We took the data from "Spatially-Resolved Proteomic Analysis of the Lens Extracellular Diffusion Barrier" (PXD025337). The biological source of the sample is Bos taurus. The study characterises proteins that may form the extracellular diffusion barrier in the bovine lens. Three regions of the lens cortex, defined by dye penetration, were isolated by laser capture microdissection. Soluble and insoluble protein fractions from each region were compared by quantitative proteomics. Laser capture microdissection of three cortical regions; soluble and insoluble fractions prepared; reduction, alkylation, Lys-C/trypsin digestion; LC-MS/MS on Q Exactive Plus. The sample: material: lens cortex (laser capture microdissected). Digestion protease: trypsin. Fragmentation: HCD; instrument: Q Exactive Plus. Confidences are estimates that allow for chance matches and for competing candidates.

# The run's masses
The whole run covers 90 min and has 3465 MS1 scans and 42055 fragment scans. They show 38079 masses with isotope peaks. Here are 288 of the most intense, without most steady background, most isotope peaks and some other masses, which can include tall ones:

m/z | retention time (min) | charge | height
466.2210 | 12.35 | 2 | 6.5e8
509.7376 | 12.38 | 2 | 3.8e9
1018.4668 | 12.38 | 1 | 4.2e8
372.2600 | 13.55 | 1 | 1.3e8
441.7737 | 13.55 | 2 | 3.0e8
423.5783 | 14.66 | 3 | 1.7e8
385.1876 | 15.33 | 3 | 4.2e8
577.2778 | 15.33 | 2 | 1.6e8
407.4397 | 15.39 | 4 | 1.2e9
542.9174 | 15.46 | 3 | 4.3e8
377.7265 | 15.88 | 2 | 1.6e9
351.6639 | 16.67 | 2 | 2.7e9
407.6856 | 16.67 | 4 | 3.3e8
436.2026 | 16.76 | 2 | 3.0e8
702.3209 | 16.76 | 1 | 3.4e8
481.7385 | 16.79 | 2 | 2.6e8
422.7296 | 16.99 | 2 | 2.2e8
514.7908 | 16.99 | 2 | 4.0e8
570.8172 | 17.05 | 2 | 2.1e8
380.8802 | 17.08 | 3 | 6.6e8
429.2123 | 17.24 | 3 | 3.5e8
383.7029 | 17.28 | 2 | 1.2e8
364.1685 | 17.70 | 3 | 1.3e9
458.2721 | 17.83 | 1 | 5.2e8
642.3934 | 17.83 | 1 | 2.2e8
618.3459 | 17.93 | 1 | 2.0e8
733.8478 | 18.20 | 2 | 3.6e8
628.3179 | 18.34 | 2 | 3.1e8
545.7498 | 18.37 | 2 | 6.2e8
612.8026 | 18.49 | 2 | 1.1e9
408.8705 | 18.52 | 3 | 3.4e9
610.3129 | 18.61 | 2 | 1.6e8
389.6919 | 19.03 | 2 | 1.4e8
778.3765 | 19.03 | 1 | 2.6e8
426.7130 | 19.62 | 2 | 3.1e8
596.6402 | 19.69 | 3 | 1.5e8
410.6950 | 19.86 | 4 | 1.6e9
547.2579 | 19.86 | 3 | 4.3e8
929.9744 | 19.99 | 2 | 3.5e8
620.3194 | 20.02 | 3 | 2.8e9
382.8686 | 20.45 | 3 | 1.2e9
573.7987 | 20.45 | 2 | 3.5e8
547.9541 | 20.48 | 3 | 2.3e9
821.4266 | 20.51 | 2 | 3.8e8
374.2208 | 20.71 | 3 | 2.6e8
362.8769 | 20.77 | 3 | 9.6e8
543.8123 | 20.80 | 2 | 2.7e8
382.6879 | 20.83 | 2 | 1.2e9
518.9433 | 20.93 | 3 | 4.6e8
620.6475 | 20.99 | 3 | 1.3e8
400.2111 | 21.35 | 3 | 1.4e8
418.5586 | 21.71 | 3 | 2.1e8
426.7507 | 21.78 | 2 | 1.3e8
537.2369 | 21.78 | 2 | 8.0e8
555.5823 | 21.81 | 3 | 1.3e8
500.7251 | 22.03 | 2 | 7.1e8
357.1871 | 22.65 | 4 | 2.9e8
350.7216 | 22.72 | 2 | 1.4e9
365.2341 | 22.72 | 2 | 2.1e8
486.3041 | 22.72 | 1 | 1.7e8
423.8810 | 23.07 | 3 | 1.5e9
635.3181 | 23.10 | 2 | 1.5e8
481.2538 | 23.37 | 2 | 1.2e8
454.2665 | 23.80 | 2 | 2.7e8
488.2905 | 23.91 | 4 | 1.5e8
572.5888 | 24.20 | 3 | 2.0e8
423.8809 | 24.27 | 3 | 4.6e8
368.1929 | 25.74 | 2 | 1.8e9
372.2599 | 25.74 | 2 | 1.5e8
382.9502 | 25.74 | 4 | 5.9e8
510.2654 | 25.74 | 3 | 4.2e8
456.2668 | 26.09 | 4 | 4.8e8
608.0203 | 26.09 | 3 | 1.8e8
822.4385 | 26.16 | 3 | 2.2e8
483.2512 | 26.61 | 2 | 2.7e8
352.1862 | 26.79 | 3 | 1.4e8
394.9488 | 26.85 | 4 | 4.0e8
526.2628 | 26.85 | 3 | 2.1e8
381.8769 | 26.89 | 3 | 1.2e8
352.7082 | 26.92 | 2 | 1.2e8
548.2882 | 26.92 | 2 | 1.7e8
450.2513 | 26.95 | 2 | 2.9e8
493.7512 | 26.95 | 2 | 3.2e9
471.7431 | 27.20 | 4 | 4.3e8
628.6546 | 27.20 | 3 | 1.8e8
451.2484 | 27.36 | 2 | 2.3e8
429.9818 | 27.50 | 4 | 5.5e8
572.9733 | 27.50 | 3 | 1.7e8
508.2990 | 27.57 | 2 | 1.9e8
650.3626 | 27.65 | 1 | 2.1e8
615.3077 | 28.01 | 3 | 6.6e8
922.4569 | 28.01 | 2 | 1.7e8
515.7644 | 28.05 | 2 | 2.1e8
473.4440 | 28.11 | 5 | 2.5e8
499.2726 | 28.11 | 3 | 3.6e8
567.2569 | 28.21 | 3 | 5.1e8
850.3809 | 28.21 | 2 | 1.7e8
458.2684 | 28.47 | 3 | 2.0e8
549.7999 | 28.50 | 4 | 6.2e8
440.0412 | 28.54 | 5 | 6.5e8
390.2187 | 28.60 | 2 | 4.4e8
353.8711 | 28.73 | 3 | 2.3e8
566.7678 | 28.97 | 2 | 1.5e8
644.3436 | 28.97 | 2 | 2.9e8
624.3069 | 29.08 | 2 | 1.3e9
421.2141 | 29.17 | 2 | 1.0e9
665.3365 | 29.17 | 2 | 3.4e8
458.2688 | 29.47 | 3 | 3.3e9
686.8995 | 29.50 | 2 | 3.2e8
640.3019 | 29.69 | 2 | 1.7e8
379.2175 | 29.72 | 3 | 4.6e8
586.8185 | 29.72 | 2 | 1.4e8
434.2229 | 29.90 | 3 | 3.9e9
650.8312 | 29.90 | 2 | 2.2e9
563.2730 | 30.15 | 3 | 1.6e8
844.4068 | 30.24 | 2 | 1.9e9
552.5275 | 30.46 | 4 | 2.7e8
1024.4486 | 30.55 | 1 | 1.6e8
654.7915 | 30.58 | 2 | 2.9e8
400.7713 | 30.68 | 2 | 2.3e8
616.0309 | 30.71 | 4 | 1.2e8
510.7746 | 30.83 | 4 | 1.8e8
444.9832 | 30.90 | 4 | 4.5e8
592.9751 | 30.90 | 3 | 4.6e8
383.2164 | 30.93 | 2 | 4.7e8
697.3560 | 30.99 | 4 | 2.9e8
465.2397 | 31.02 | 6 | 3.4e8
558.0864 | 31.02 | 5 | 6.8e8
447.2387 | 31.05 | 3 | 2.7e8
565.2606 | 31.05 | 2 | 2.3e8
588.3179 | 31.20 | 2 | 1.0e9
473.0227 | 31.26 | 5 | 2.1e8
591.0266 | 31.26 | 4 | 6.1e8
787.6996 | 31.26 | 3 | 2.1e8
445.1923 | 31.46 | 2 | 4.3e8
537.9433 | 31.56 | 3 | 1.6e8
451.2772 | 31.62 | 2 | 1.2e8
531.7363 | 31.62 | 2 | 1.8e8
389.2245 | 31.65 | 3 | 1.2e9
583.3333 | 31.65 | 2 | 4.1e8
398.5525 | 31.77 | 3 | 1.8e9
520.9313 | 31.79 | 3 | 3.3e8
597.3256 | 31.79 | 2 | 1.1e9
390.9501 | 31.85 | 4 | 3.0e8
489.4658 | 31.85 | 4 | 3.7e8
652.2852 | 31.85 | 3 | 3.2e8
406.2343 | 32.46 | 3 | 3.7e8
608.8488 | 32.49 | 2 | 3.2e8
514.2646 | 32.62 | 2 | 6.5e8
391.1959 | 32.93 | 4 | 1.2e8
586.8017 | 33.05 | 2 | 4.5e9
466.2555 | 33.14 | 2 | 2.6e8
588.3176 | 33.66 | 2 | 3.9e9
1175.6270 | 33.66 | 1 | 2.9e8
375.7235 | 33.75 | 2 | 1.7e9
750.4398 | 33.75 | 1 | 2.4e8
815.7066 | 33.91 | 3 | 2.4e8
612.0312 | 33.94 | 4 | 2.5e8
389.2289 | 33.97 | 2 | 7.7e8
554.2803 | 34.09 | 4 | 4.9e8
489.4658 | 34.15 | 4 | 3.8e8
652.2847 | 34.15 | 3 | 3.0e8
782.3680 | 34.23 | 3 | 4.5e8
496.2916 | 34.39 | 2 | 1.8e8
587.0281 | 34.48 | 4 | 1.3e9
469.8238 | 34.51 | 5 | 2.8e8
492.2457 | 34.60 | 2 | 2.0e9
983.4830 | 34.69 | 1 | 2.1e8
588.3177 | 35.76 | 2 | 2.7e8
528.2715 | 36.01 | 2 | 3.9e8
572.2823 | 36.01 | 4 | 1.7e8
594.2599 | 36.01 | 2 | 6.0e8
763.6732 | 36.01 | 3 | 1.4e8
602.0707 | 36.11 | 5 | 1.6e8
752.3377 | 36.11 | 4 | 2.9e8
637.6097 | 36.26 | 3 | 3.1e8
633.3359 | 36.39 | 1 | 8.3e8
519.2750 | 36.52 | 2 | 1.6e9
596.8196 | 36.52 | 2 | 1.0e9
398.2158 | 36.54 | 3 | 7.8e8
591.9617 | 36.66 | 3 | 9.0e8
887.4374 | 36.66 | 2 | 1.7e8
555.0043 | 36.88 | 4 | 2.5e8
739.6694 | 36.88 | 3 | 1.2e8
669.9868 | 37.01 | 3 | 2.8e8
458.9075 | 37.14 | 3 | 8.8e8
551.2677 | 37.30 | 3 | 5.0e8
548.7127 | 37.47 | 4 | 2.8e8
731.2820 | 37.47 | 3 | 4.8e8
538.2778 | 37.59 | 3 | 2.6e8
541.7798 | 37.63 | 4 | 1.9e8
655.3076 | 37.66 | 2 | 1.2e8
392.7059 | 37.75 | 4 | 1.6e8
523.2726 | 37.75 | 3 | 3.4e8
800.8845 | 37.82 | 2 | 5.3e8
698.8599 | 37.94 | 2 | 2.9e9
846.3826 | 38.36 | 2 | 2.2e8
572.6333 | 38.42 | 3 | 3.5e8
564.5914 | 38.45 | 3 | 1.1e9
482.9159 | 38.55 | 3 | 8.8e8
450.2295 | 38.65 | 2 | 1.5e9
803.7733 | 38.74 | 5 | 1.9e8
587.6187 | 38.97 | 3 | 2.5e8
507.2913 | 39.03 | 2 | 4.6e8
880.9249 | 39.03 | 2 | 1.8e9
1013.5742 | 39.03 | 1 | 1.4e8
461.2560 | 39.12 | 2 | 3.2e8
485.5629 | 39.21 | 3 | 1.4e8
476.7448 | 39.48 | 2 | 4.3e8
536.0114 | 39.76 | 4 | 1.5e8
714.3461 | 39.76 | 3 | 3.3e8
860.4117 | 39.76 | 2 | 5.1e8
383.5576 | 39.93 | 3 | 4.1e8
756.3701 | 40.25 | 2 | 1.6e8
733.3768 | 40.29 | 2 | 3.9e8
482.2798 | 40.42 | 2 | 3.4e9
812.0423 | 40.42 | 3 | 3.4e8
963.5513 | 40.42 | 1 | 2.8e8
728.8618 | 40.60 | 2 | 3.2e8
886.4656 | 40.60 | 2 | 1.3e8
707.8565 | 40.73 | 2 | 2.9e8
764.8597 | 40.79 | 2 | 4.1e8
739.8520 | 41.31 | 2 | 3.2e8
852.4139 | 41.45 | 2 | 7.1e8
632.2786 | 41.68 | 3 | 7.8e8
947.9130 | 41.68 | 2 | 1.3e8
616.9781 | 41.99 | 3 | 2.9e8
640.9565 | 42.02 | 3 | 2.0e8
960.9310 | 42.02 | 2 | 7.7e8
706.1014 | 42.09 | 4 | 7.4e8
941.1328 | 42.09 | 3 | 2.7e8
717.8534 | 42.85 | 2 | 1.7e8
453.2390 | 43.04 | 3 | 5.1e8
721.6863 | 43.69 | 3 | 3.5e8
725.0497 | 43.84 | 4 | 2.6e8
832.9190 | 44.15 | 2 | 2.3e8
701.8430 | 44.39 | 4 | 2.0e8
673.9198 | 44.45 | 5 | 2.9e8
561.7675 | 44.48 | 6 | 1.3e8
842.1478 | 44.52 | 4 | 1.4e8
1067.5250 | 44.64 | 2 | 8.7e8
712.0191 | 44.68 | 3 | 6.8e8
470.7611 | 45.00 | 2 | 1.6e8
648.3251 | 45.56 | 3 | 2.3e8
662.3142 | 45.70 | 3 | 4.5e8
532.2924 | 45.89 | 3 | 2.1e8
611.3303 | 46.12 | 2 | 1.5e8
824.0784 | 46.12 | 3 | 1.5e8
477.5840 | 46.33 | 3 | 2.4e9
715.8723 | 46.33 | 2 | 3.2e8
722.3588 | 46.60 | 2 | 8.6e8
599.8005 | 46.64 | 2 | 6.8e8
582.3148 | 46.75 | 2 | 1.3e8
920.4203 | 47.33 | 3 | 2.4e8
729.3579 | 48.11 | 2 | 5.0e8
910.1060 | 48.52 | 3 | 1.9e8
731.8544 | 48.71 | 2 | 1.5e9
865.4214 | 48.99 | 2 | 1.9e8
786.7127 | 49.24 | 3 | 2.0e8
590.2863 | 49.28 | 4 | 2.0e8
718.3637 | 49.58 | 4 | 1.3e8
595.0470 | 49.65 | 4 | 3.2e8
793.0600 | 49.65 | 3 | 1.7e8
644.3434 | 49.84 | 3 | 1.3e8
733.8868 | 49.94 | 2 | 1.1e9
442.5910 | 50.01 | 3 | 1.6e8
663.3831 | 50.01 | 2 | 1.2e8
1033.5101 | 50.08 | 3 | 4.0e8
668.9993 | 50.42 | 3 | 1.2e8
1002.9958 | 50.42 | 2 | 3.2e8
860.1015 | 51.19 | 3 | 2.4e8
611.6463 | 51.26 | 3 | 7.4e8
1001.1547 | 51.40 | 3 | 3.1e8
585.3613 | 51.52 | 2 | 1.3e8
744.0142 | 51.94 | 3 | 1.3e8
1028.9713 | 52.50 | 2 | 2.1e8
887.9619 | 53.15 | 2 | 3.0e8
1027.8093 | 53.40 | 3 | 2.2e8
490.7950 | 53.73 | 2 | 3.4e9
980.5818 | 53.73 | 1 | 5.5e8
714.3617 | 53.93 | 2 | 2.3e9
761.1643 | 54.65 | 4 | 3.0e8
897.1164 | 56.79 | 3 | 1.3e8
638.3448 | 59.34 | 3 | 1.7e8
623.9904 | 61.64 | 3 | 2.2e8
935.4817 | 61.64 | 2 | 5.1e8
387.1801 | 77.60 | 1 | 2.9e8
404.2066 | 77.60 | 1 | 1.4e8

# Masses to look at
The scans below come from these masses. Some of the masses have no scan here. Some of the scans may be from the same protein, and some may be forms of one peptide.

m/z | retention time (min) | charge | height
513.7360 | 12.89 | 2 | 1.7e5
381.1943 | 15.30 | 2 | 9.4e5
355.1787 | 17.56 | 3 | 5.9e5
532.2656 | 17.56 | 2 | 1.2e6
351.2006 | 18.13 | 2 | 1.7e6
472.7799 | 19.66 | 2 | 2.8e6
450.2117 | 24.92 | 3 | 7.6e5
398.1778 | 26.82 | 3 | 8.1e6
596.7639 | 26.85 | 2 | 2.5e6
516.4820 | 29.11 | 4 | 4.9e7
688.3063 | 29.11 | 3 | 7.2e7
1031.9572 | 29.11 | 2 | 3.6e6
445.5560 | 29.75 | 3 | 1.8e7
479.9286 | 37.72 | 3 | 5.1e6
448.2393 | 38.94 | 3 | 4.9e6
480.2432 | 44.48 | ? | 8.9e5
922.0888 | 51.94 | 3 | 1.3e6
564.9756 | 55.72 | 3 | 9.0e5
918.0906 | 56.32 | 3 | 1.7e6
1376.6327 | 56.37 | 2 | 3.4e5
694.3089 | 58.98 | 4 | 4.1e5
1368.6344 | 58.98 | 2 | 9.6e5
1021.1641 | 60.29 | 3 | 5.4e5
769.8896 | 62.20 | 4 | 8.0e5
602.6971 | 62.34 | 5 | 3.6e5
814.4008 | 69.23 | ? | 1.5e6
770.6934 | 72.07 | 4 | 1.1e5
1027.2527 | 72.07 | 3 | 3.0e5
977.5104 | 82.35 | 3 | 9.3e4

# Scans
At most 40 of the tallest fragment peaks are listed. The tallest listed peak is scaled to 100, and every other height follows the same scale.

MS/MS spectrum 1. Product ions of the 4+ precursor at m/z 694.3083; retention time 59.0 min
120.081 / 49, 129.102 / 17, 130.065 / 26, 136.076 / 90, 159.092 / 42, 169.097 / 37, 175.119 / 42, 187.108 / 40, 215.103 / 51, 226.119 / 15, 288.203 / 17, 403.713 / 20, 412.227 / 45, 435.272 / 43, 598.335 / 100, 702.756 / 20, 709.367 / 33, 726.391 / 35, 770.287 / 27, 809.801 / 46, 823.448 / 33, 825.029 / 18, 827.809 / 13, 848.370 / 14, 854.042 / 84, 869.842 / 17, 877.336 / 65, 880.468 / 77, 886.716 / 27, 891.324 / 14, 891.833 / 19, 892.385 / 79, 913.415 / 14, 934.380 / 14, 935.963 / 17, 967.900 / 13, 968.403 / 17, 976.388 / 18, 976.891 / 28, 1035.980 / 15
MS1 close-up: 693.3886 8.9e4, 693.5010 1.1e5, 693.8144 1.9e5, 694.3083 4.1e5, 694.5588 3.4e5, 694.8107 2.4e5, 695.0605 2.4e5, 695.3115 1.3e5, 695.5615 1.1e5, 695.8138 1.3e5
Match: VDSGC[Carbamidomethyl]WMIYEQPNYLGPQYFLR with a calcium ion in place of two protons (+37.947 Da) (unlocalised) (40%) or none of these (60%)
Source protein: Gamma-crystallin D (CRYGD, P08209), if the peptide is right
Fragment assignments: 598.335 y_4, 136.076 imm. Y, 880.468 y_7, 215.103 b_2, 120.081 imm. F, 412.227 y_6^2, 435.272 y_3, 175.119 y_1, 159.092 imm. W, 187.108 a_2, 726.391 y_5, 823.448 y_6, 709.367 y_5-17, 403.713 y_6-17^2, 288.203 y_2, 226.119 int. QP, 913.415 y_14^2

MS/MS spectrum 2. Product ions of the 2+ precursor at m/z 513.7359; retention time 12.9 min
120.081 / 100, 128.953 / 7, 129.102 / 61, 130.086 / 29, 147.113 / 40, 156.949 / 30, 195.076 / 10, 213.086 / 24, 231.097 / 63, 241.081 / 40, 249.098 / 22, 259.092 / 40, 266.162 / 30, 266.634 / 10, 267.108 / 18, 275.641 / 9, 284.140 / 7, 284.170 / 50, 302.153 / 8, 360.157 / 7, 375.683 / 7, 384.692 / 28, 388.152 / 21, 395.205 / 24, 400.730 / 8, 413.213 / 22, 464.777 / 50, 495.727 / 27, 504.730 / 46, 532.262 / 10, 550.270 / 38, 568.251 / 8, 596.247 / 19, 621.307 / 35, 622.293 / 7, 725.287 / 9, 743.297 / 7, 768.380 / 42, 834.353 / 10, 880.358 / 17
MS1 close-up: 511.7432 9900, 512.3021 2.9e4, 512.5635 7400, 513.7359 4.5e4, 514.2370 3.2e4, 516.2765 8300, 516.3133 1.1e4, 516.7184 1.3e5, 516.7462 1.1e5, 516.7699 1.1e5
Match: EEFAHEHK (99%)
Source protein: Malic enzyme (ME1, A0A3Q1MWC7)
Fragment assignments: 120.081 imm. F, 231.097 a_2, 129.102 y_1-18, 284.170 y_2, 504.730 prec-18^2, 768.380 y_6, 241.081 b_2-18, 259.092 b_2, 147.113 y_1, 550.270 y_4, 621.307 y_5, 266.162 y_2-18, 130.086 y_1-17, 384.692 y_6^2, 395.205 y_3-18, 249.098 int. HE-18, 413.213 y_3, 388.152 b_3-18, 596.247 b_5-18, 267.108 int. HE, 880.358 b_7, 532.262 y_4-18, 266.634 y_4-18^2, 725.287 b_6-18, 275.641 y_4^2, 302.153 y_5-18^2, 743.297 b_6, 375.683 y_6-18^2

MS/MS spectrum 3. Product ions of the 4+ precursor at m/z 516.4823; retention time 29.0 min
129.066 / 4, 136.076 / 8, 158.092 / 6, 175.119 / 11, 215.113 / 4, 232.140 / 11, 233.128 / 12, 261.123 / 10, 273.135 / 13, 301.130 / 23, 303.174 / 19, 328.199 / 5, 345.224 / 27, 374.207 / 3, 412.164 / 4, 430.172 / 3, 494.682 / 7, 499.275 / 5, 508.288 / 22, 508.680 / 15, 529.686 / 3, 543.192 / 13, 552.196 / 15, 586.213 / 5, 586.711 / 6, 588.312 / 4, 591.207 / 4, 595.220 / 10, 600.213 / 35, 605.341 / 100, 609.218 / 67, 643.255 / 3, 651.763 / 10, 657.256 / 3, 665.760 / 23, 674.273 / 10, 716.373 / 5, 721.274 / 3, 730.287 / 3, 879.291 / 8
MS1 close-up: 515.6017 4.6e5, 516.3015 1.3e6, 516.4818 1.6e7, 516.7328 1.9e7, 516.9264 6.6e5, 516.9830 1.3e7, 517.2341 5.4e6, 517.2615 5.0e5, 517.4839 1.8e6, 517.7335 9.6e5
Match: HYEC[Carbamidomethyl]SSDHSNLQPYLGR (99%)
Source protein: Gamma-crystallin D (CRYGD, P08209)
Fragment assignments: 605.341 y_5, 609.218 b_10^2, 600.213 b_10-18^2, 345.224 y_3, 301.130 b_2, 665.760 b_11^2, 508.288 y_4, 303.174 y_5^2, 552.196 b_9^2, 508.680 b_8^2, 273.135 a_2, 543.192 b_9-18^2, 233.128 int. PY-28, 232.140 y_2, 175.119 y_1, 261.123 int. PY, 879.291 b_7, 136.076 imm. Y, 158.092 y_1-17, 716.373 y_6-17, 328.199 y_3-17, 412.164 b_3-18, 588.312 y_5-17, 215.113 y_2-17, 430.172 b_3, 721.274 b_12-17^2, 374.207 int. PYL

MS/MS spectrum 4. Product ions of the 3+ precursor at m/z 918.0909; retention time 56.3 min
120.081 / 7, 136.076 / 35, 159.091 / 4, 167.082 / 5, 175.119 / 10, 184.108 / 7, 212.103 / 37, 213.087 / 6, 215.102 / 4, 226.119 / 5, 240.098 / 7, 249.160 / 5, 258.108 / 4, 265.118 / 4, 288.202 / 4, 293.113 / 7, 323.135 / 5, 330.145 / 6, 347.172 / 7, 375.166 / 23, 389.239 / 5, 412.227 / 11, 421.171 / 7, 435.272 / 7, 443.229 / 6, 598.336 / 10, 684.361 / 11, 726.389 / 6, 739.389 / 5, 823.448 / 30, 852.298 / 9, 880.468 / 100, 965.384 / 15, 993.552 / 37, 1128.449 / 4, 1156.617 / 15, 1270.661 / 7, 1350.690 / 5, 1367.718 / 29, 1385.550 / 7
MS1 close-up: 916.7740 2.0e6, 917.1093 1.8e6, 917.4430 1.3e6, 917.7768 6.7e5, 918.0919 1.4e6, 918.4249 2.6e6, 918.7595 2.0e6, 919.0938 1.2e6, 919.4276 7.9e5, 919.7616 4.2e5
Match: VDSGC[Carbamidomethyl]WM[Oxidation]IYEQPNYLGPQYFLR (99%)
Source protein: Gamma-crystallin D (CRYGD, P08209)
Fragment assignments: 880.468 y_7, 212.103 int. PN, 993.552 y_8, 136.076 imm. Y, 823.448 y_6, 1367.718 y_11, 375.166 int. PNY, 1156.617 y_9, 965.384 b_8, 684.361 y_11^2, 412.227 y_6^2, 175.119 y_1, 598.336 y_4, 852.298 b_7, 1385.550 b_11, 435.272 y_3, 1270.661 y_10, 293.113 int. YE, 240.098 int. EQ-18, 184.108 int. PN-28, 120.081 imm. F, 421.171 int. YEQ, 726.389 y_5, 1350.690 y_11-17, 226.119 int. QP, 288.202 y_2, 1128.449 b_9, 159.091 imm. W, 265.118 int. YE-28, 215.102 b_2, 258.108 int. EQ

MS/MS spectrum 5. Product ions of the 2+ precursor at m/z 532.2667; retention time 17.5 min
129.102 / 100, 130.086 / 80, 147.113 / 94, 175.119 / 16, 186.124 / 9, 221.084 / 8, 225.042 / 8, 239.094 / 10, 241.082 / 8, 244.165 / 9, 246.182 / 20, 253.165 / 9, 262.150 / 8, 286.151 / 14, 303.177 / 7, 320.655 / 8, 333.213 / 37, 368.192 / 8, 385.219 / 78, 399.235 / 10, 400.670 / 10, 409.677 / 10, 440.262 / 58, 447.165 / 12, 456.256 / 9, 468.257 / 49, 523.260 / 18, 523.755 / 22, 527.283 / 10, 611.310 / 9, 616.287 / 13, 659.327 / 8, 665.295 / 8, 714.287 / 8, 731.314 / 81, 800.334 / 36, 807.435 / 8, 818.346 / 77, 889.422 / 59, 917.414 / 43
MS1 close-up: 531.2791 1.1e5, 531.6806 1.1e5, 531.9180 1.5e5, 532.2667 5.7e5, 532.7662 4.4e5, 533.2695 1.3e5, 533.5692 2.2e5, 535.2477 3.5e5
Match: RELGC[Carbamidomethyl]DSVK (99%)
Source protein: protein-ribulosamine 3-kinase (FN3KRP, Q0P592)
Fragment assignments: 129.102 y_1-18, 147.113 y_1, 731.314 b_6, 130.086 y_1-17, 818.346 b_7, 889.422 a_8, 917.414 b_8, 333.213 y_3, 800.334 b_7-18, 523.755 prec-17^2, 246.182 y_2, 523.260 prec-18^2, 286.151 b_2, 616.287 b_5, 399.235 b_3, 400.670 b_7-18^2, 409.677 b_7^2, 456.256 b_4, 665.295 y_6, 714.287 b_6-17

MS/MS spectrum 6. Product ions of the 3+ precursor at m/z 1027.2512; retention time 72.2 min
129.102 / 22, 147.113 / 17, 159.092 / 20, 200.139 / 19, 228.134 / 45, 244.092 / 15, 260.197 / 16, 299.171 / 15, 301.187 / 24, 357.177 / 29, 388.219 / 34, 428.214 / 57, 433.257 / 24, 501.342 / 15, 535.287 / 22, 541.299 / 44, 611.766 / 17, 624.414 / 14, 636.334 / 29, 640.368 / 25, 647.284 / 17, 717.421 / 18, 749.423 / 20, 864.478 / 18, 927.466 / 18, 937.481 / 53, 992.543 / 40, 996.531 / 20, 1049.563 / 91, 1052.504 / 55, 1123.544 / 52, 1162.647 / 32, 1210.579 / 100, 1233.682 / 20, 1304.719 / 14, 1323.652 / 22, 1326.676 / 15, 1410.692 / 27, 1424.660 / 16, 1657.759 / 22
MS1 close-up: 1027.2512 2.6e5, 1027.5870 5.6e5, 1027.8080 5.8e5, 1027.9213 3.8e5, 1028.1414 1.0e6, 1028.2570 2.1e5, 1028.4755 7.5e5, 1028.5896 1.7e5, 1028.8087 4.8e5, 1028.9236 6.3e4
Match: NLEAIVQDIKPTALIGVAAIGGAFSEQIIK (99%)
Source protein: Malic enzyme (ME1, A0A3Q1MWC7)
Fragment assignments: 1049.563 y_10, 428.214 b_4, 228.134 b_2, 541.299 b_5, 992.543 y_9, 1162.647 y_11, 357.177 b_3, 640.368 b_6, 129.102 y_1-18, 1233.682 y_12, 996.531 b_9, 200.139 a_2, 864.478 y_7, 717.421 y_6, 147.113 y_1, 260.197 y_2, 501.342 y_4, 244.092 int. QD, 299.171 int. GVAA, 1304.719 y_13

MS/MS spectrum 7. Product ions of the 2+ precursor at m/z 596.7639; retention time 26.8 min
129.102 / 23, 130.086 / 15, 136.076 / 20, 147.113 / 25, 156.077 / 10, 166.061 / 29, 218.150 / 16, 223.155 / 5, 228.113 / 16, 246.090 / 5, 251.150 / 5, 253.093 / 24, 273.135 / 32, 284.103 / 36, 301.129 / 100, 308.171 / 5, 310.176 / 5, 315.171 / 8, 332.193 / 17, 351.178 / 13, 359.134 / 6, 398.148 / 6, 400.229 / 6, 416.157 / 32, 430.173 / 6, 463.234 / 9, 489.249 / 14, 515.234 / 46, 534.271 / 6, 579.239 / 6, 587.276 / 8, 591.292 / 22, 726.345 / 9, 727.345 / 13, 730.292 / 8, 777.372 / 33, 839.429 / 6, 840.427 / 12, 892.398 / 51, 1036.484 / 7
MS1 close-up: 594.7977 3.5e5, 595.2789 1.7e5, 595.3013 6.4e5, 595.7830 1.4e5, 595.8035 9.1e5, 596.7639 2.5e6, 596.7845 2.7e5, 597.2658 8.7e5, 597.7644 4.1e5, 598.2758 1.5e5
Match: YHDWGAMNAK (99%)
Source protein: Gamma-crystallin D (CRYGD, P08209)
Fragment assignments: 301.129 b_2, 892.398 y_8, 515.234 y_9^2, 777.372 y_7, 416.157 b_3, 273.135 a_2, 147.113 y_1, 253.093 int. HD, 129.102 y_1-18, 591.292 y_6, 136.076 imm. Y, 332.193 y_3, 218.150 y_2, 130.086 y_1-17, 463.234 y_4, 315.171 y_3-17, 730.292 b_6, 359.134 int. DWG, 398.148 b_3-18, 430.173 int. DWGA, 534.271 y_5, 246.090 int. MN

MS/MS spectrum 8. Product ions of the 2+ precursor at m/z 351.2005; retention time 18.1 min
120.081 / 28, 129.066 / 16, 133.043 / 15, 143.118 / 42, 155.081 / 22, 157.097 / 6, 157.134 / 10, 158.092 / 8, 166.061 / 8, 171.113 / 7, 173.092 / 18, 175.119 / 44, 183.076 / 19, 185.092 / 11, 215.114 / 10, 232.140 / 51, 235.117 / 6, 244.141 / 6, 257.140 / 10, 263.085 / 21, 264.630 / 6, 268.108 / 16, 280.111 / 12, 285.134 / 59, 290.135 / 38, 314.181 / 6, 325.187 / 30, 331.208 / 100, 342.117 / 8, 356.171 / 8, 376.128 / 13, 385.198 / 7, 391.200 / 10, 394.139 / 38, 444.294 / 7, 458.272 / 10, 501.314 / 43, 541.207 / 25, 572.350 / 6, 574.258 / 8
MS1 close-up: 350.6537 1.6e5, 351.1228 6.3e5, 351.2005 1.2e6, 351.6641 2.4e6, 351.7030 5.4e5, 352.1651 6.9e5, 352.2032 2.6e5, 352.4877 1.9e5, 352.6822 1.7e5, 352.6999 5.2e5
Match: EAGIVGR (99%)
Source protein: protein-ribulosamine 3-kinase (FN3KRP, Q0P592)
Fragment assignments: 331.208 y_3, 232.140 y_2, 175.119 y_1, 501.314 y_5, 183.076 b_2-18, 173.092 a_2, 215.114 y_2-17, 158.092 y_1-17, 444.294 y_4, 572.350 y_6, 314.181 y_3-17

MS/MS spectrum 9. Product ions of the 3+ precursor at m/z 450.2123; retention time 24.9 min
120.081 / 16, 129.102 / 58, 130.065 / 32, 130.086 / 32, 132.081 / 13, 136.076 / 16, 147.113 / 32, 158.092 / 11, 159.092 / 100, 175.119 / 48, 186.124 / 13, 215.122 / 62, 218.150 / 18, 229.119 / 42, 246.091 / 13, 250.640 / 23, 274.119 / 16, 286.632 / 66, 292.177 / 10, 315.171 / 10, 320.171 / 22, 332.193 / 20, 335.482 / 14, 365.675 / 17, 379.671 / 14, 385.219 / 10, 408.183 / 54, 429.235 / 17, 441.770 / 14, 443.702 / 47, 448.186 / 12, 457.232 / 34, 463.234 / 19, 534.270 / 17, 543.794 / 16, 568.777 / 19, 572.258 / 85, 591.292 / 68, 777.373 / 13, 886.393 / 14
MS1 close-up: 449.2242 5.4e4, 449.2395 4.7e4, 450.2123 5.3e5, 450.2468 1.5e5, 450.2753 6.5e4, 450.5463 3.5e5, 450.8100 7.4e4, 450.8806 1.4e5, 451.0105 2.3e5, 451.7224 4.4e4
Against scan 7, the neutral mass is about 156.10 Da heavier. Shared peaks include scan 7's y_1, y_2, y_3, y_4, y_5, y_6 and y_7. Shifted by that mass: scan 7's b_2 to 457.232 (b_3 here), b_3 to 572.258 (b_4 here), b_6 to 886.393 (b_7 here).
Match: RYHDWGAMNAK (99%)
Source protein: Gamma-crystallin D (CRYGD, P08209)
Fragment assignments: 159.092 imm. W, 572.258 b_4, 591.292 y_6, 286.632 b_4^2, 129.102 y_1-18, 408.183 b_6^2, 443.702 b_7^2, 229.119 b_3^2, 457.232 b_3, 130.086 y_1-17, 147.113 y_1, 320.171 b_2, 332.193 y_3, 463.234 y_4, 218.150 y_2, 534.270 y_5, 429.235 a_3, 136.076 imm. Y, 379.671 b_5^2, 886.393 b_7, 777.373 y_7, 246.091 int. MN, 292.177 a_2

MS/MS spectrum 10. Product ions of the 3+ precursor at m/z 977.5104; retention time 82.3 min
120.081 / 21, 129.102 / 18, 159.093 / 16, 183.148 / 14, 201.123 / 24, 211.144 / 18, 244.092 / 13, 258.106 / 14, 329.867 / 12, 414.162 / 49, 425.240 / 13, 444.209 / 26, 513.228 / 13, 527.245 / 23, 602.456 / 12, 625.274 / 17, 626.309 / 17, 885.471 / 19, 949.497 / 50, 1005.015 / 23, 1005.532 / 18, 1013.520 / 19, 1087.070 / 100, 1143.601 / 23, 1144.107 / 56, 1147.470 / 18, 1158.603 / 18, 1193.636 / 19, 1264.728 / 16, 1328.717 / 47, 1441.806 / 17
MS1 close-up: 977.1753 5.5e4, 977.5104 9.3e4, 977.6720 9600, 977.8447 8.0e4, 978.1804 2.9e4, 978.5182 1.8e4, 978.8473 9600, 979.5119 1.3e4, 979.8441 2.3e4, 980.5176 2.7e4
Match: LSDQTVLFQGAGEAALGIAHLIVM[Oxidation]AMEK via the M+1 peak (45%) or LSDQTVLFQGAGEAALGIAHLIVMAM[Oxidation]EK via the M+1 peak (40%)
The peaks do not settle the modification site.
Source protein: Malic enzyme (ME1, A0A3Q1MWC7)
Fragment assignments, taking the likeliest candidate: 1087.070 y_21^2, 1144.107 b_23-18^2, 949.497 y_19^2, 1328.717 y_12, 444.209 b_4, 201.123 b_2, 1005.015 y_20-17^2, 527.245 b_5-18, 1143.601 y_22^2, 120.081 imm. F, 885.471 y_17^2, 1013.520 y_20^2, 129.102 y_1-18, 1158.603 y_10, 625.274 y_5, 626.309 b_6-18, 1441.806 y_13, 258.106 int. AGE, 244.092 int. DQ

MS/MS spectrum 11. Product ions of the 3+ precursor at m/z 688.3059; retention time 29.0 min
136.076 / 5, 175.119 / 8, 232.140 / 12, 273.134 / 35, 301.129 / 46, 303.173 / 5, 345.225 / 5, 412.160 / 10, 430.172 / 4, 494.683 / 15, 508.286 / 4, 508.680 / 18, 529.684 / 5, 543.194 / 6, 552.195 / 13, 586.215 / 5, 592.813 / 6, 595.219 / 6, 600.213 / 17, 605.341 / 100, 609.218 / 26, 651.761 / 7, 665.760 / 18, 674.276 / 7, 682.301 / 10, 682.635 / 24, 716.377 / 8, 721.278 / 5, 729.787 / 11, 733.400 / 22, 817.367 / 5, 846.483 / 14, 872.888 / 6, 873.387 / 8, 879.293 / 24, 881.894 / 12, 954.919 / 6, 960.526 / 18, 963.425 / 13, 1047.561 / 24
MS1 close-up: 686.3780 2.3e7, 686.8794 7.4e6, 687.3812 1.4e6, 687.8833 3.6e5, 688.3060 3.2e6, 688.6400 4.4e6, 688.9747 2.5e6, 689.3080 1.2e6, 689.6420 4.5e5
The same neutral mass as scan 3, at another charge and at about the same time. Shared peaks include that scan's b_10^2, b_11^2, y_1, y_2, y_3, y_4, y_5 and y_5^2.
Match: HYEC[Carbamidomethyl]SSDHSNLQPYLGR (99%)
Source protein: Gamma-crystallin D (CRYGD, P08209)
Fragment assignments: 605.341 y_5, 301.129 b_2, 273.134 a_2, 609.218 b_10^2, 879.293 b_7, 1047.561 y_9, 682.635 prec-17^3, 733.400 y_6, 960.526 y_8, 665.760 b_11^2, 508.680 b_8^2, 600.213 b_10-18^2, 846.483 y_7, 552.195 b_9^2, 963.425 y_16^2, 881.894 y_15^2, 232.140 y_2, 729.787 b_12^2, 682.301 prec-18^3, 412.160 b_3-18, 175.119 y_1, 716.377 y_6-17, 873.387 y_15-17^2, 543.194 b_9-18^2, 954.919 y_16-17^2, 872.888 y_15-18^2, 592.813 y_10^2, 136.076 imm. Y, 345.225 y_3, 721.278 b_12-17^2, 817.367 y_14^2, 303.173 y_5^2, 430.172 b_3, 508.286 y_4

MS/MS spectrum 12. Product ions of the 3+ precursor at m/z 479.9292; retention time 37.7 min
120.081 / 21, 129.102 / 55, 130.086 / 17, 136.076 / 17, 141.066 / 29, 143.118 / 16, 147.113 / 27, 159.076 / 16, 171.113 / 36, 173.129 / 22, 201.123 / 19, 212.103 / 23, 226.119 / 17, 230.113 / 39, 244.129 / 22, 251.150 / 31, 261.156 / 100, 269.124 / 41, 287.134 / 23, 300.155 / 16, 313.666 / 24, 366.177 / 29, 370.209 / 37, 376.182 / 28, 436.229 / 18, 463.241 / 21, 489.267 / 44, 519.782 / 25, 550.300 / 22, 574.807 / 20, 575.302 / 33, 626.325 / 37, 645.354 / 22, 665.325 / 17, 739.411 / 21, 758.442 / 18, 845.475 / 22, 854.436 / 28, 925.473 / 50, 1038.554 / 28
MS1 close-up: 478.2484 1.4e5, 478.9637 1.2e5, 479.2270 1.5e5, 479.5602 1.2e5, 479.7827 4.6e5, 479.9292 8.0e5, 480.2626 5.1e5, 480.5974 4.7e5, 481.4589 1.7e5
Match: LGTQLADLHLDNK (99%)
Source protein: protein-ribulosamine 3-kinase (FN3KRP, Q0P592)
Fragment assignments: 261.156 y_2, 129.102 y_1-18, 925.473 y_8, 489.267 y_4, 269.124 int. GTQ-18, 230.113 int. TQ, 370.209 y_6^2, 626.325 y_5, 171.113 b_2, 575.302 y_10-17^2, 251.150 int. LH, 141.066 int. GT-18, 366.177 int. DLH, 854.436 y_7, 376.182 y_3, 1038.554 y_9, 147.113 y_1, 519.782 y_9^2, 313.666 y_5^2, 287.134 int. GTQ, 212.103 int. TQ-18, 244.129 y_2-17, 739.411 y_6, 463.241 y_8^2, 574.807 y_10-18^2, 130.086 y_1-17, 143.118 a_2, 159.076 int. GT, 300.155 int. LAD

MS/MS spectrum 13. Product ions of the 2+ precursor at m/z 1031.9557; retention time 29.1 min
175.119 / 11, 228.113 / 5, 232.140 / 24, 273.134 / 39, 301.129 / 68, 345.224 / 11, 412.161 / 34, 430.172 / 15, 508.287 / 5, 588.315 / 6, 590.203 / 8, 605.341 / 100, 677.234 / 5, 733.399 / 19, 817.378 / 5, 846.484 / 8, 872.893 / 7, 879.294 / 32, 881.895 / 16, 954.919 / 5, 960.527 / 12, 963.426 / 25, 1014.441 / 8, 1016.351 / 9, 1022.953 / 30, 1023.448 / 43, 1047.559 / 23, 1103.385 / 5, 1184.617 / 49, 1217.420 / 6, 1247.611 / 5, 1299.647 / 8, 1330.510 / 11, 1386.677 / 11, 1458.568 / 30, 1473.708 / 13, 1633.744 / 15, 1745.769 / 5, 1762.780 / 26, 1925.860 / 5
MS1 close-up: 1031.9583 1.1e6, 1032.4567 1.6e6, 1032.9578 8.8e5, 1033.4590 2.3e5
Same neutral mass as scan 11, at another charge and at about the same time. Shared peaks include that scan's y_5, y_6, y_7, y_8, y_9, y_14^2, y_15^2 and y_16^2.
Match: HYEC[Carbamidomethyl]SSDHSNLQPYLGR (99%)
Source protein: Gamma-crystallin D (CRYGD, P08209)
Fragment assignments: 605.341 y_5, 301.129 b_2, 1184.617 y_10, 1023.448 prec-17^2, 273.134 a_2, 412.161 b_3-18, 879.294 b_7, 1458.568 b_12, 1022.953 prec-18^2, 1762.780 y_15, 963.426 y_16^2, 232.140 y_2, 1047.559 y_9, 733.399 y_6, 881.895 y_15^2, 1633.744 y_14, 430.172 b_3, 1473.708 y_13, 960.527 y_8, 175.119 y_1, 1386.677 y_12, 1330.510 b_11, 345.224 y_3, 1016.351 b_8, 1299.647 y_11, 846.484 y_7, 590.203 b_4, 872.893 y_15-18^2, 588.315 y_5-17, 1217.420 b_10, 954.919 y_16-17^2, 1745.769 y_15-17, 508.287 y_4, 677.234 b_5, 1103.385 b_9, 817.378 y_14^2, 1925.860 y_16

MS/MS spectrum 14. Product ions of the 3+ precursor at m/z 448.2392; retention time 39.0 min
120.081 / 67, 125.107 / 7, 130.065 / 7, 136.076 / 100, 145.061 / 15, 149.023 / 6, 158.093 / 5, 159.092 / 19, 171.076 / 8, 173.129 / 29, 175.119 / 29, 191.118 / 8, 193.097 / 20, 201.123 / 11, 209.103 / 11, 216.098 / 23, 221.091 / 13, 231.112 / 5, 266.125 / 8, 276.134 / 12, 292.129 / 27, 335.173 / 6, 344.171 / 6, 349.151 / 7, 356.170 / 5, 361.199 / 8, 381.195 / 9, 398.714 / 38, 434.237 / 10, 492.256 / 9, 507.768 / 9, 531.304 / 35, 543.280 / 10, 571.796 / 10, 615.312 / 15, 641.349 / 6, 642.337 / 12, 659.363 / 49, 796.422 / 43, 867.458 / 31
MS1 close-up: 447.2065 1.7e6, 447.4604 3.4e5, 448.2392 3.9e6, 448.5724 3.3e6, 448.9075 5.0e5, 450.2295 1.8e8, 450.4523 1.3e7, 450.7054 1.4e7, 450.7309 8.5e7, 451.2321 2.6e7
Match: LSGAFAHQGLWR (99%)
Source protein: Lens fiber membrane intrinsic protein (LIM2, P20274)
Fragment assignments: 120.081 imm. F, 659.363 y_5, 796.422 y_6, 398.714 y_6^2, 531.304 y_4, 867.458 y_7, 175.119 y_1, 173.129 a_2, 216.098 int. SGA, 159.092 imm. W, 615.312 y_11^2, 145.061 int. SG, 642.337 y_5-17, 276.134 int. GAF, 201.123 b_2, 209.103 int. AH, 571.796 y_10^2, 434.237 y_7^2, 507.768 y_8^2, 266.125 int. HQ, 361.199 y_2, 344.171 y_2-17, 356.170 int. FAH, 158.093 y_1-17

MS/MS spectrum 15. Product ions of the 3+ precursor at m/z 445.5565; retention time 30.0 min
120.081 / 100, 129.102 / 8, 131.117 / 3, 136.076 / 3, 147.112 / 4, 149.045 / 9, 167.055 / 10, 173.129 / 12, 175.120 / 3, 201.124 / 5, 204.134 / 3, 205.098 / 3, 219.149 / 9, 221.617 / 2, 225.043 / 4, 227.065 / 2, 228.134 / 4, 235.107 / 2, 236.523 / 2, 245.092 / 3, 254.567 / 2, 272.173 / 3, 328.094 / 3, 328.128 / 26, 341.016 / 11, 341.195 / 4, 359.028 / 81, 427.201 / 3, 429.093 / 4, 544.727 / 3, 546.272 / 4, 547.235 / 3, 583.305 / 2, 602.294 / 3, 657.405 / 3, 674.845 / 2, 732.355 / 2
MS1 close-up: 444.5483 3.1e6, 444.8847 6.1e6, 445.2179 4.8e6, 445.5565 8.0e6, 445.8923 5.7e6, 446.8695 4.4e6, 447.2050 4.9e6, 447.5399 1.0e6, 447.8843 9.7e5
Match: no confident match

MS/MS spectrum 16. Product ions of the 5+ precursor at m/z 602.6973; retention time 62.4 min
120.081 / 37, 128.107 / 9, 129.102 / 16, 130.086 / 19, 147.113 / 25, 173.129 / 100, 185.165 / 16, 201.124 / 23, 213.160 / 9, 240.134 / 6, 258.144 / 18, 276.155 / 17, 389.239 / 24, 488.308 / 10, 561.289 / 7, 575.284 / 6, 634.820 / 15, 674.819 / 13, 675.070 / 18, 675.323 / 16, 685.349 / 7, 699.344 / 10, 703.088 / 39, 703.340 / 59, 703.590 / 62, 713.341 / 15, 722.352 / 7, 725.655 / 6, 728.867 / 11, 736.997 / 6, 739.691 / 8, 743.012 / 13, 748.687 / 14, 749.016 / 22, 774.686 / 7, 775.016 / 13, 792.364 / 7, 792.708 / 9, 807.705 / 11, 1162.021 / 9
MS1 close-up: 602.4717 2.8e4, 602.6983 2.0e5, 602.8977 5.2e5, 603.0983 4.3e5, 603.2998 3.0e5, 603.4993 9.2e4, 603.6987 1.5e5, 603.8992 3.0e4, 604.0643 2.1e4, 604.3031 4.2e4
Match: not identified

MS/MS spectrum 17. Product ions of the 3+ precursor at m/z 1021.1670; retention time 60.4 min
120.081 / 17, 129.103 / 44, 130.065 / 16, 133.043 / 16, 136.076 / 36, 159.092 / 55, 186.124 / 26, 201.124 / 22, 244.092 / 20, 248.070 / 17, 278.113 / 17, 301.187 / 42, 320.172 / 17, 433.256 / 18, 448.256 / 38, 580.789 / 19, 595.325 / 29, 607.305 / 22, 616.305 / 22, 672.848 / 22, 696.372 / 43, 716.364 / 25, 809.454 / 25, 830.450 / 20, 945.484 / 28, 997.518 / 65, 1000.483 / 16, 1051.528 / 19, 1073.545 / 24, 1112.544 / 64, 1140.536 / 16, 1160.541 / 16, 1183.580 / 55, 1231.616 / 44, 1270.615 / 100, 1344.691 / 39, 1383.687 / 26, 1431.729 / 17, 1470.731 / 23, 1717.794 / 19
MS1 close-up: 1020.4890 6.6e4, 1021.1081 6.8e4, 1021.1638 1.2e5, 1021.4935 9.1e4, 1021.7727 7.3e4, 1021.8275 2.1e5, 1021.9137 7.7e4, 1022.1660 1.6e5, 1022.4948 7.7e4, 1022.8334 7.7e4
Match: YRLPSNVDQSALSC[Carbamidomethyl]SLSADGMLTFFGPK (75%) or none of these (25%)
Fragment assignments: 1270.615 y_12, 997.518 y_9, 1112.544 y_10, 1183.580 y_11, 129.103 y_1-18, 1231.616 b_11, 696.372 y_6, 301.187 y_3, 1344.691 b_12, 448.256 y_4, 136.076 imm. Y, 595.325 y_5, 945.484 b_8, 1383.687 y_13, 809.454 y_7, 716.364 b_13^2, 1073.545 b_9, 1470.731 y_14, 672.848 b_12^2, 201.124 int. LS, 607.305 b_11-18^2, 616.305 b_11^2, 244.092 int. DQ, 830.450 b_7, 1717.794 y_16, 580.789 b_10^2, 433.256 b_3, 1431.729 b_13, 248.070 int. SC[Carbamidomethyl], 320.172 b_2, 120.081 imm. F, 133.043 imm. C(cam)

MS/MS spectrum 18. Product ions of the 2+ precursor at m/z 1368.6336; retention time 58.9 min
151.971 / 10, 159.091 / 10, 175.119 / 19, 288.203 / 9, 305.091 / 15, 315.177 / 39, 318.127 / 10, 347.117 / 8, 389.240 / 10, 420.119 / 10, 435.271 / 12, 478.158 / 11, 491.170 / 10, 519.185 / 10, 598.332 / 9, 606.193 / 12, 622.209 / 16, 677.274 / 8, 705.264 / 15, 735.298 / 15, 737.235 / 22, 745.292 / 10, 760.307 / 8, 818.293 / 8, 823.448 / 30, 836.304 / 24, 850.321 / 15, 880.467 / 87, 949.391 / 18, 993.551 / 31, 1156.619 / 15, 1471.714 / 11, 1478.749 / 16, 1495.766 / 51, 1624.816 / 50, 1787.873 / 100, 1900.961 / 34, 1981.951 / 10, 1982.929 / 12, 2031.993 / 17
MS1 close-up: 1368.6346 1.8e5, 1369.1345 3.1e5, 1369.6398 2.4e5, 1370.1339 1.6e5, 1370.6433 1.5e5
Against scan 4, this peptide measures about 16.00 Da lighter. Recurring here: scan 4's y_1, y_2, y_3, y_4, y_6, y_7, y_8 and y_9. Shifted by that mass: that scan's b_7 to 836.304, b_8 to 949.391.
Match: VDSGC[Carbamidomethyl]WMIYEQPNYLGPQYFLR (99%)
Source protein: Gamma-crystallin D (CRYGD, P08209)
Fragment assignments: 1787.873 y_14, 880.467 y_7, 1495.766 y_12, 1624.816 y_13, 1900.961 y_15, 993.551 y_8, 823.448 y_6, 836.304 b_7, 175.119 y_1, 949.391 b_8, 2031.993 y_16, 1478.749 y_12-17, 705.264 b_6, 305.091 int. SGC[Carbamidomethyl], 1156.619 y_9, 435.271 y_3, 478.158 int. C[Carbamidomethyl]WM, 491.170 int. SGC[Carbamidomethyl]W, 420.119 int. DSGC[Carbamidomethyl], 519.185 b_5, 318.127 int. WM, 159.091 imm. W, 598.332 y_4, 288.203 y_2, 818.293 b_7-18, 677.274 a_6, 347.117 int. C[Carbamidomethyl]W

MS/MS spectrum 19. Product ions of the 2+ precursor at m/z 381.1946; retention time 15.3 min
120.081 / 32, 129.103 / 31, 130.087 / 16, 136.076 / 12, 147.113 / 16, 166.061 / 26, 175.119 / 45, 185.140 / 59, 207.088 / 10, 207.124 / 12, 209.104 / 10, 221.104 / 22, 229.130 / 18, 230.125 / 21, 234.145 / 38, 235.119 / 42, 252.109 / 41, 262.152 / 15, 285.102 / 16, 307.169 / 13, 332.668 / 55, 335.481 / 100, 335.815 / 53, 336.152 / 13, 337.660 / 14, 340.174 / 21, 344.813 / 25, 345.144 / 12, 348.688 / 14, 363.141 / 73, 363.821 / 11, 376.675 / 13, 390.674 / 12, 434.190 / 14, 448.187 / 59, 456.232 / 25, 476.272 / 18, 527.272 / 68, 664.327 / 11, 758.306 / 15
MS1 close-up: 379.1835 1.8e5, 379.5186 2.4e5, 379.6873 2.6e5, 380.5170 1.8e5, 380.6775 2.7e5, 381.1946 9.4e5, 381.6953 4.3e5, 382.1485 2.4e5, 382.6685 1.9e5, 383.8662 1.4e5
Match: PHAGSHR (95%)
Source protein: Gamma-crystallin D (CRYGD, P08209)
Fragment assignments: 527.272 y_5, 332.668 y_6^2, 175.119 y_1, 235.119 b_2, 456.232 y_4, 207.124 a_2, 664.327 y_6

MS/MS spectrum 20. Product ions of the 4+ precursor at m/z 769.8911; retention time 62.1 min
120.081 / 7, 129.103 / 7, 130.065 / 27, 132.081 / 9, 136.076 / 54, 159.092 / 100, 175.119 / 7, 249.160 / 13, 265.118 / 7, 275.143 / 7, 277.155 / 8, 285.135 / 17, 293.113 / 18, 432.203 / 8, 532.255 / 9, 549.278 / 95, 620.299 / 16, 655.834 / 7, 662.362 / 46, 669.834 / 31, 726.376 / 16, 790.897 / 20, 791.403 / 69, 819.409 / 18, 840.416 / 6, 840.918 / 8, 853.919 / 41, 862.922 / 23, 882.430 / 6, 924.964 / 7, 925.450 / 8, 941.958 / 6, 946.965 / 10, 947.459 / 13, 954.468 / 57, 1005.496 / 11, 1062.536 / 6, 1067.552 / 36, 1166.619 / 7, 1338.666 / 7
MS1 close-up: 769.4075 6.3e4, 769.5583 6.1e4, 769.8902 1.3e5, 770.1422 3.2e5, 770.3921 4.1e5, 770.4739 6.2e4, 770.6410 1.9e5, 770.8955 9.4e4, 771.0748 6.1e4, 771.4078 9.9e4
Match: FHFNEIHSLNVLEGSWVLYELPNYR (99%)
Source protein: Gamma-crystallin D (CRYGD, P08209)
Fragment assignments: 159.092 imm. W, 549.278 y_4, 791.403 y_6, 954.468 y_7, 136.076 imm. Y, 662.362 y_5, 853.919 b_15-18^2, 1067.552 y_8, 669.834 b_11^2, 862.922 b_15^2, 790.897 b_13^2, 293.113 int. YE, 819.409 b_14^2, 285.135 b_2, 726.376 b_12^2, 620.299 b_10^2, 249.160 int. LY-28, 947.459 b_16-18^2+i, 1005.496 b_17^2, 946.965 b_16-18^2, 532.255 y_4-17, 277.155 int. LY, 432.203 b_3, 175.119 y_1, 1338.666 b_11, 265.118 int. YE-28, 275.143 y_4^2, 1166.619 y_9, 120.081 imm. F

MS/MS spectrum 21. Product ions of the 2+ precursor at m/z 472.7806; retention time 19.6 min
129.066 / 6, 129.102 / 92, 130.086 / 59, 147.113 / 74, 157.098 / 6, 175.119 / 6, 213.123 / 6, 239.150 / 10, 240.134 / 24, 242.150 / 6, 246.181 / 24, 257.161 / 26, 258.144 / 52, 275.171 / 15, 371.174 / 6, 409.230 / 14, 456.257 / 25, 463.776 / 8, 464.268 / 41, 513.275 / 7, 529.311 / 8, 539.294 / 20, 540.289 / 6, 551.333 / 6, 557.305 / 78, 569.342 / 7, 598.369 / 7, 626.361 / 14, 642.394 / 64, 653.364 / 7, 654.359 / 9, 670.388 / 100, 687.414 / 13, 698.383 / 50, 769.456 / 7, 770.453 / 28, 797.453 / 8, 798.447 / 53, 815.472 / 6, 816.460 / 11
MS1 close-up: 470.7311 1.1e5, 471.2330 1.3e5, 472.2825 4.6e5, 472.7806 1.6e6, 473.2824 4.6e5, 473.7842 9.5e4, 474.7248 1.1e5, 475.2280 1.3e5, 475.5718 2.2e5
Match: RLGETLQK (99%)
Source protein: protein-ribulosamine 3-kinase (FN3KRP, Q0P592)
Fragment assignments: 670.388 b_6, 129.102 y_1-18, 557.305 b_5, 147.113 y_1, 642.394 a_6, 130.086 y_1-17, 798.447 b_7, 258.144 y_2-17, 464.268 prec-17^2, 770.453 a_7, 257.161 y_2-18, 456.257 b_4, 539.294 b_5-18, 275.171 y_2, 529.311 a_5, 463.776 prec-18^2, 653.364 b_6-17, 242.150 int. LQ

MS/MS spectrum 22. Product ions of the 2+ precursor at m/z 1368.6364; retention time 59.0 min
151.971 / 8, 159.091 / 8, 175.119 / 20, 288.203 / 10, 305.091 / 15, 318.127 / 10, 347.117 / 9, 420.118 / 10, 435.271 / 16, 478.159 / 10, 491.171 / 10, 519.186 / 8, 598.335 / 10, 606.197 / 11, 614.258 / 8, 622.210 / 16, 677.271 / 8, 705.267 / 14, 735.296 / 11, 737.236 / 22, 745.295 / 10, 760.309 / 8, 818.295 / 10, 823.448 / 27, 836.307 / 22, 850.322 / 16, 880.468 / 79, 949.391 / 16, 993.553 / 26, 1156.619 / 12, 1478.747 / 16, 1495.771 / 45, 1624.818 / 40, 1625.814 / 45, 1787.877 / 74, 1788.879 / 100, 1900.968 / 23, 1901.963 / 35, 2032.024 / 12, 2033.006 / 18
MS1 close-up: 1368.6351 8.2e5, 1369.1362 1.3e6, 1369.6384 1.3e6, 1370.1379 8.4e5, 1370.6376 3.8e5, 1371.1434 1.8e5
Same precursor as scan 18 and at about the same time. Recurring here: scan 18's y_6, y_7, y_8, y_9, y_12, y_13, y_14 and y_15.
Match: VDSGC[Carbamidomethyl]WMIYEQPNYLGPQYFLR (99%)
Source protein: Gamma-crystallin D (CRYGD, P08209)
Fragment assignments: 1788.879 y_14+i, 880.468 y_7, 1787.877 y_14, 1625.814 y_13+i, 1495.771 y_12, 1624.818 y_13, 1901.963 y_15+i, 823.448 y_6, 993.553 y_8, 1900.968 y_15, 836.307 b_7, 175.119 y_1, 1478.747 y_12-17, 435.271 y_3, 949.391 b_8, 305.091 int. SGC[Carbamidomethyl], 705.267 b_6, 1156.619 y_9, 491.171 int. SGC[Carbamidomethyl]W, 288.203 y_2, 420.118 int. DSGC[Carbamidomethyl], 318.127 int. WM, 478.159 int. C[Carbamidomethyl]WM, 818.295 b_7-18, 598.335 y_4, 347.117 int. C[Carbamidomethyl]W, 519.186 b_5, 159.091 imm. W, 677.271 a_6

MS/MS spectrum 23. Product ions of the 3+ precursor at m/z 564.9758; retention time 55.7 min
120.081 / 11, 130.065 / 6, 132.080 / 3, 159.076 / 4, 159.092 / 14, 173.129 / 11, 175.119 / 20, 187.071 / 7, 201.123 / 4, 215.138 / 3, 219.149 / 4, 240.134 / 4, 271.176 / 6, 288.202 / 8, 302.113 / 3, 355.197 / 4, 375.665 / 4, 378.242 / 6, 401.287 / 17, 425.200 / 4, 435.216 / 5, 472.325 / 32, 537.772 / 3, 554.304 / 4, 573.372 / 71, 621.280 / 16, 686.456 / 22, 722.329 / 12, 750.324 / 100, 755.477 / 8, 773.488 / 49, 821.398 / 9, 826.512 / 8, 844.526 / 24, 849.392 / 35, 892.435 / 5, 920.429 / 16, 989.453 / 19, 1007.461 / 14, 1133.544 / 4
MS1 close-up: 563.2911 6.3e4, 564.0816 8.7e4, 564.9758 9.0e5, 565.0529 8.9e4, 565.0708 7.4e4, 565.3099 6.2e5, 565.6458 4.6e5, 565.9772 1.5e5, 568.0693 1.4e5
Match: RMFEGEVASLTAILR (99%)
Source protein: protein-ribulosamine 3-kinase (FN3KRP, Q0P592)
Fragment assignments: 750.324 b_6, 573.372 y_5, 773.488 y_7, 849.392 b_7, 472.325 y_4, 844.526 y_8, 686.456 y_6, 175.119 y_1, 989.453 b_9-18, 401.287 y_3, 920.429 b_8, 621.280 b_5, 1007.461 b_9, 722.329 a_6, 173.129 int. SL-28, 120.081 imm. F, 821.398 a_7, 755.477 y_7-18, 288.202 y_2, 826.512 y_8-18, 187.071 int. EG, 378.242 y_7-18^2, 271.176 y_2-17, 892.435 a_8, 435.216 b_3, 159.076 int. AS, 375.665 b_6^2, 201.123 int. SL, 425.200 b_7^2, 215.138 int. LT

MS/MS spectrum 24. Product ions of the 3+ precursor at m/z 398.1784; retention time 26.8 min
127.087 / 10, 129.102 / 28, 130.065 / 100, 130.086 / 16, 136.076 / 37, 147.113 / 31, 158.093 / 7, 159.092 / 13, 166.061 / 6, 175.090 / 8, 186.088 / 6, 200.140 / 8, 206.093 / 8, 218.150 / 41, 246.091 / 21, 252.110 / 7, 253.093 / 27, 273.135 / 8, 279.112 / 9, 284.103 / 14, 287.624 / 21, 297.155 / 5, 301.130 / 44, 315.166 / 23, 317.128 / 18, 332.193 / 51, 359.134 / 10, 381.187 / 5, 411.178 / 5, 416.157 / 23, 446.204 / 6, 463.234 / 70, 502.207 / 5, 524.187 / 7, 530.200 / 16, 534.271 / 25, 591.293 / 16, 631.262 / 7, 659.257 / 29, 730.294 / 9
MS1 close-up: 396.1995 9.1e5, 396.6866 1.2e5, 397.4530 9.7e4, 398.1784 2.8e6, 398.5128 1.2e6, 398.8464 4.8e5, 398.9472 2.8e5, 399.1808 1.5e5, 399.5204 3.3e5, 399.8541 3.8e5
The same neutral mass as scan 7, at another charge and at about the same time. The peaks in common include scan 7's b_3, b_6, y_1, y_2, y_3, y_4, y_5 and y_6.
Match: YHDWGAMNAK (99%)
Source protein: Gamma-crystallin D (CRYGD, P08209)
Fragment assignments: 463.234 y_4, 332.193 y_3, 301.130 b_2, 218.150 y_2, 136.076 imm. Y, 147.113 y_1, 659.257 b_5, 129.102 y_1-18, 253.093 int. HD, 534.271 y_5, 416.157 b_3, 315.166 y_3-17, 246.091 int. MN, 317.128 int. AMN, 591.293 y_6, 130.086 y_1-17, 159.092 imm. W, 359.134 int. DWG, 730.294 b_6, 273.135 a_2, 200.140 y_2-18, 158.093 int. NA-28, 631.262 a_5, 446.204 y_4-17, 186.088 int. NA

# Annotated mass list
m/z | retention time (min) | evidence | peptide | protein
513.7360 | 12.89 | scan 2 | EEFAHEHK | ME1
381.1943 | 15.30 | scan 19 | PHAGSHR | CRYGD
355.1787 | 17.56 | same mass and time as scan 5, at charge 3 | RELGC[Carbamidomethyl]DSVK | FN3KRP
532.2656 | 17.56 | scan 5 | RELGC[Carbamidomethyl]DSVK | FN3KRP
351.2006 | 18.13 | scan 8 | EAGIVGR | FN3KRP
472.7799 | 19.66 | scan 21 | RLGETLQK | FN3KRP
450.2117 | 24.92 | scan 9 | RYHDWGAMNAK | CRYGD
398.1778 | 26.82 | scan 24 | YHDWGAMNAK | CRYGD
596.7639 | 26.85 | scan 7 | YHDWGAMNAK | CRYGD
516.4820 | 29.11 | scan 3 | HYEC[Carbamidomethyl]SSDHSNLQPYLGR | CRYGD
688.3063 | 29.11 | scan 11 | HYEC[Carbamidomethyl]SSDHSNLQPYLGR | CRYGD
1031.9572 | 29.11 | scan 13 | HYEC[Carbamidomethyl]SSDHSNLQPYLGR | CRYGD
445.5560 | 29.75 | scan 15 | not assigned | -
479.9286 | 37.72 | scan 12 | LGTQLADLHLDNK | FN3KRP
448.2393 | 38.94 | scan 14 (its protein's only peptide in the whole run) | LSGAFAHQGLWR | LIM2 (rests on one peptide)
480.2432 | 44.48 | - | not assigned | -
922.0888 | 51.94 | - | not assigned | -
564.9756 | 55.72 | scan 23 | RMFEGEVASLTAILR | FN3KRP
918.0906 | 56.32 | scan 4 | VDSGC[Carbamidomethyl]WM[Oxidation]IYEQPNYLGPQYFLR | CRYGD
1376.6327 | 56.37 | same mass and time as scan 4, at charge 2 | VDSGC[Carbamidomethyl]WM[Oxidation]IYEQPNYLGPQYFLR | CRYGD
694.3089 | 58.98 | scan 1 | VDSGC[Carbamidomethyl]WMIYEQPNYLGPQYFLR, carrying a calcium ion in place of two protons (+37.947 Da) at an undetermined site (only a guess) | CRYGD, if the peptide is right
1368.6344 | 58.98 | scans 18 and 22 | VDSGC[Carbamidomethyl]WMIYEQPNYLGPQYFLR | CRYGD
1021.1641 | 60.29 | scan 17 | YRLPSNVDQSALSC[Carbamidomethyl]SLSADGMLTFFGPK (uncertain) | -
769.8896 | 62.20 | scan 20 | FHFNEIHSLNVLEGSWVLYELPNYR | CRYGD
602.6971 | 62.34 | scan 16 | not assigned | -
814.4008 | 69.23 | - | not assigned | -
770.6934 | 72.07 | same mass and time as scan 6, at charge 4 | NLEAIVQDIKPTALIGVAAIGGAFSEQIIK | ME1
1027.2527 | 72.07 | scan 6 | NLEAIVQDIKPTALIGVAAIGGAFSEQIIK | ME1
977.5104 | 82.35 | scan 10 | LSDQTVLFQGAGEAALGIAHLIVM[Oxidation]AMEK via the M+1 peak (site uncertain) | ME1

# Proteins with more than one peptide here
- Scans 2, 6 and 10: 3 peptides of Malic enzyme (ME1, A0A3Q1MWC7). These scans cover residues 289-316, 349-356 and 360-389 of its 568 residues.
- Scans 3, 4, 7, 9, 11, 13, 18, 19, 20, 22 and 24: 6 peptides of Gamma-crystallin D (CRYGD, P08209). These scans cover residues 16-32, 38-59, 83-89, 116-140 and 153-163 of its 174 residues. Scan 1 may belong here too.
- Scans 5, 8, 12, 21 and 23: 5 peptides of protein-ribulosamine 3-kinase (FN3KRP, Q0P592). These scans cover residues 7-15, 50-64 and 103-130 of its 309 residues.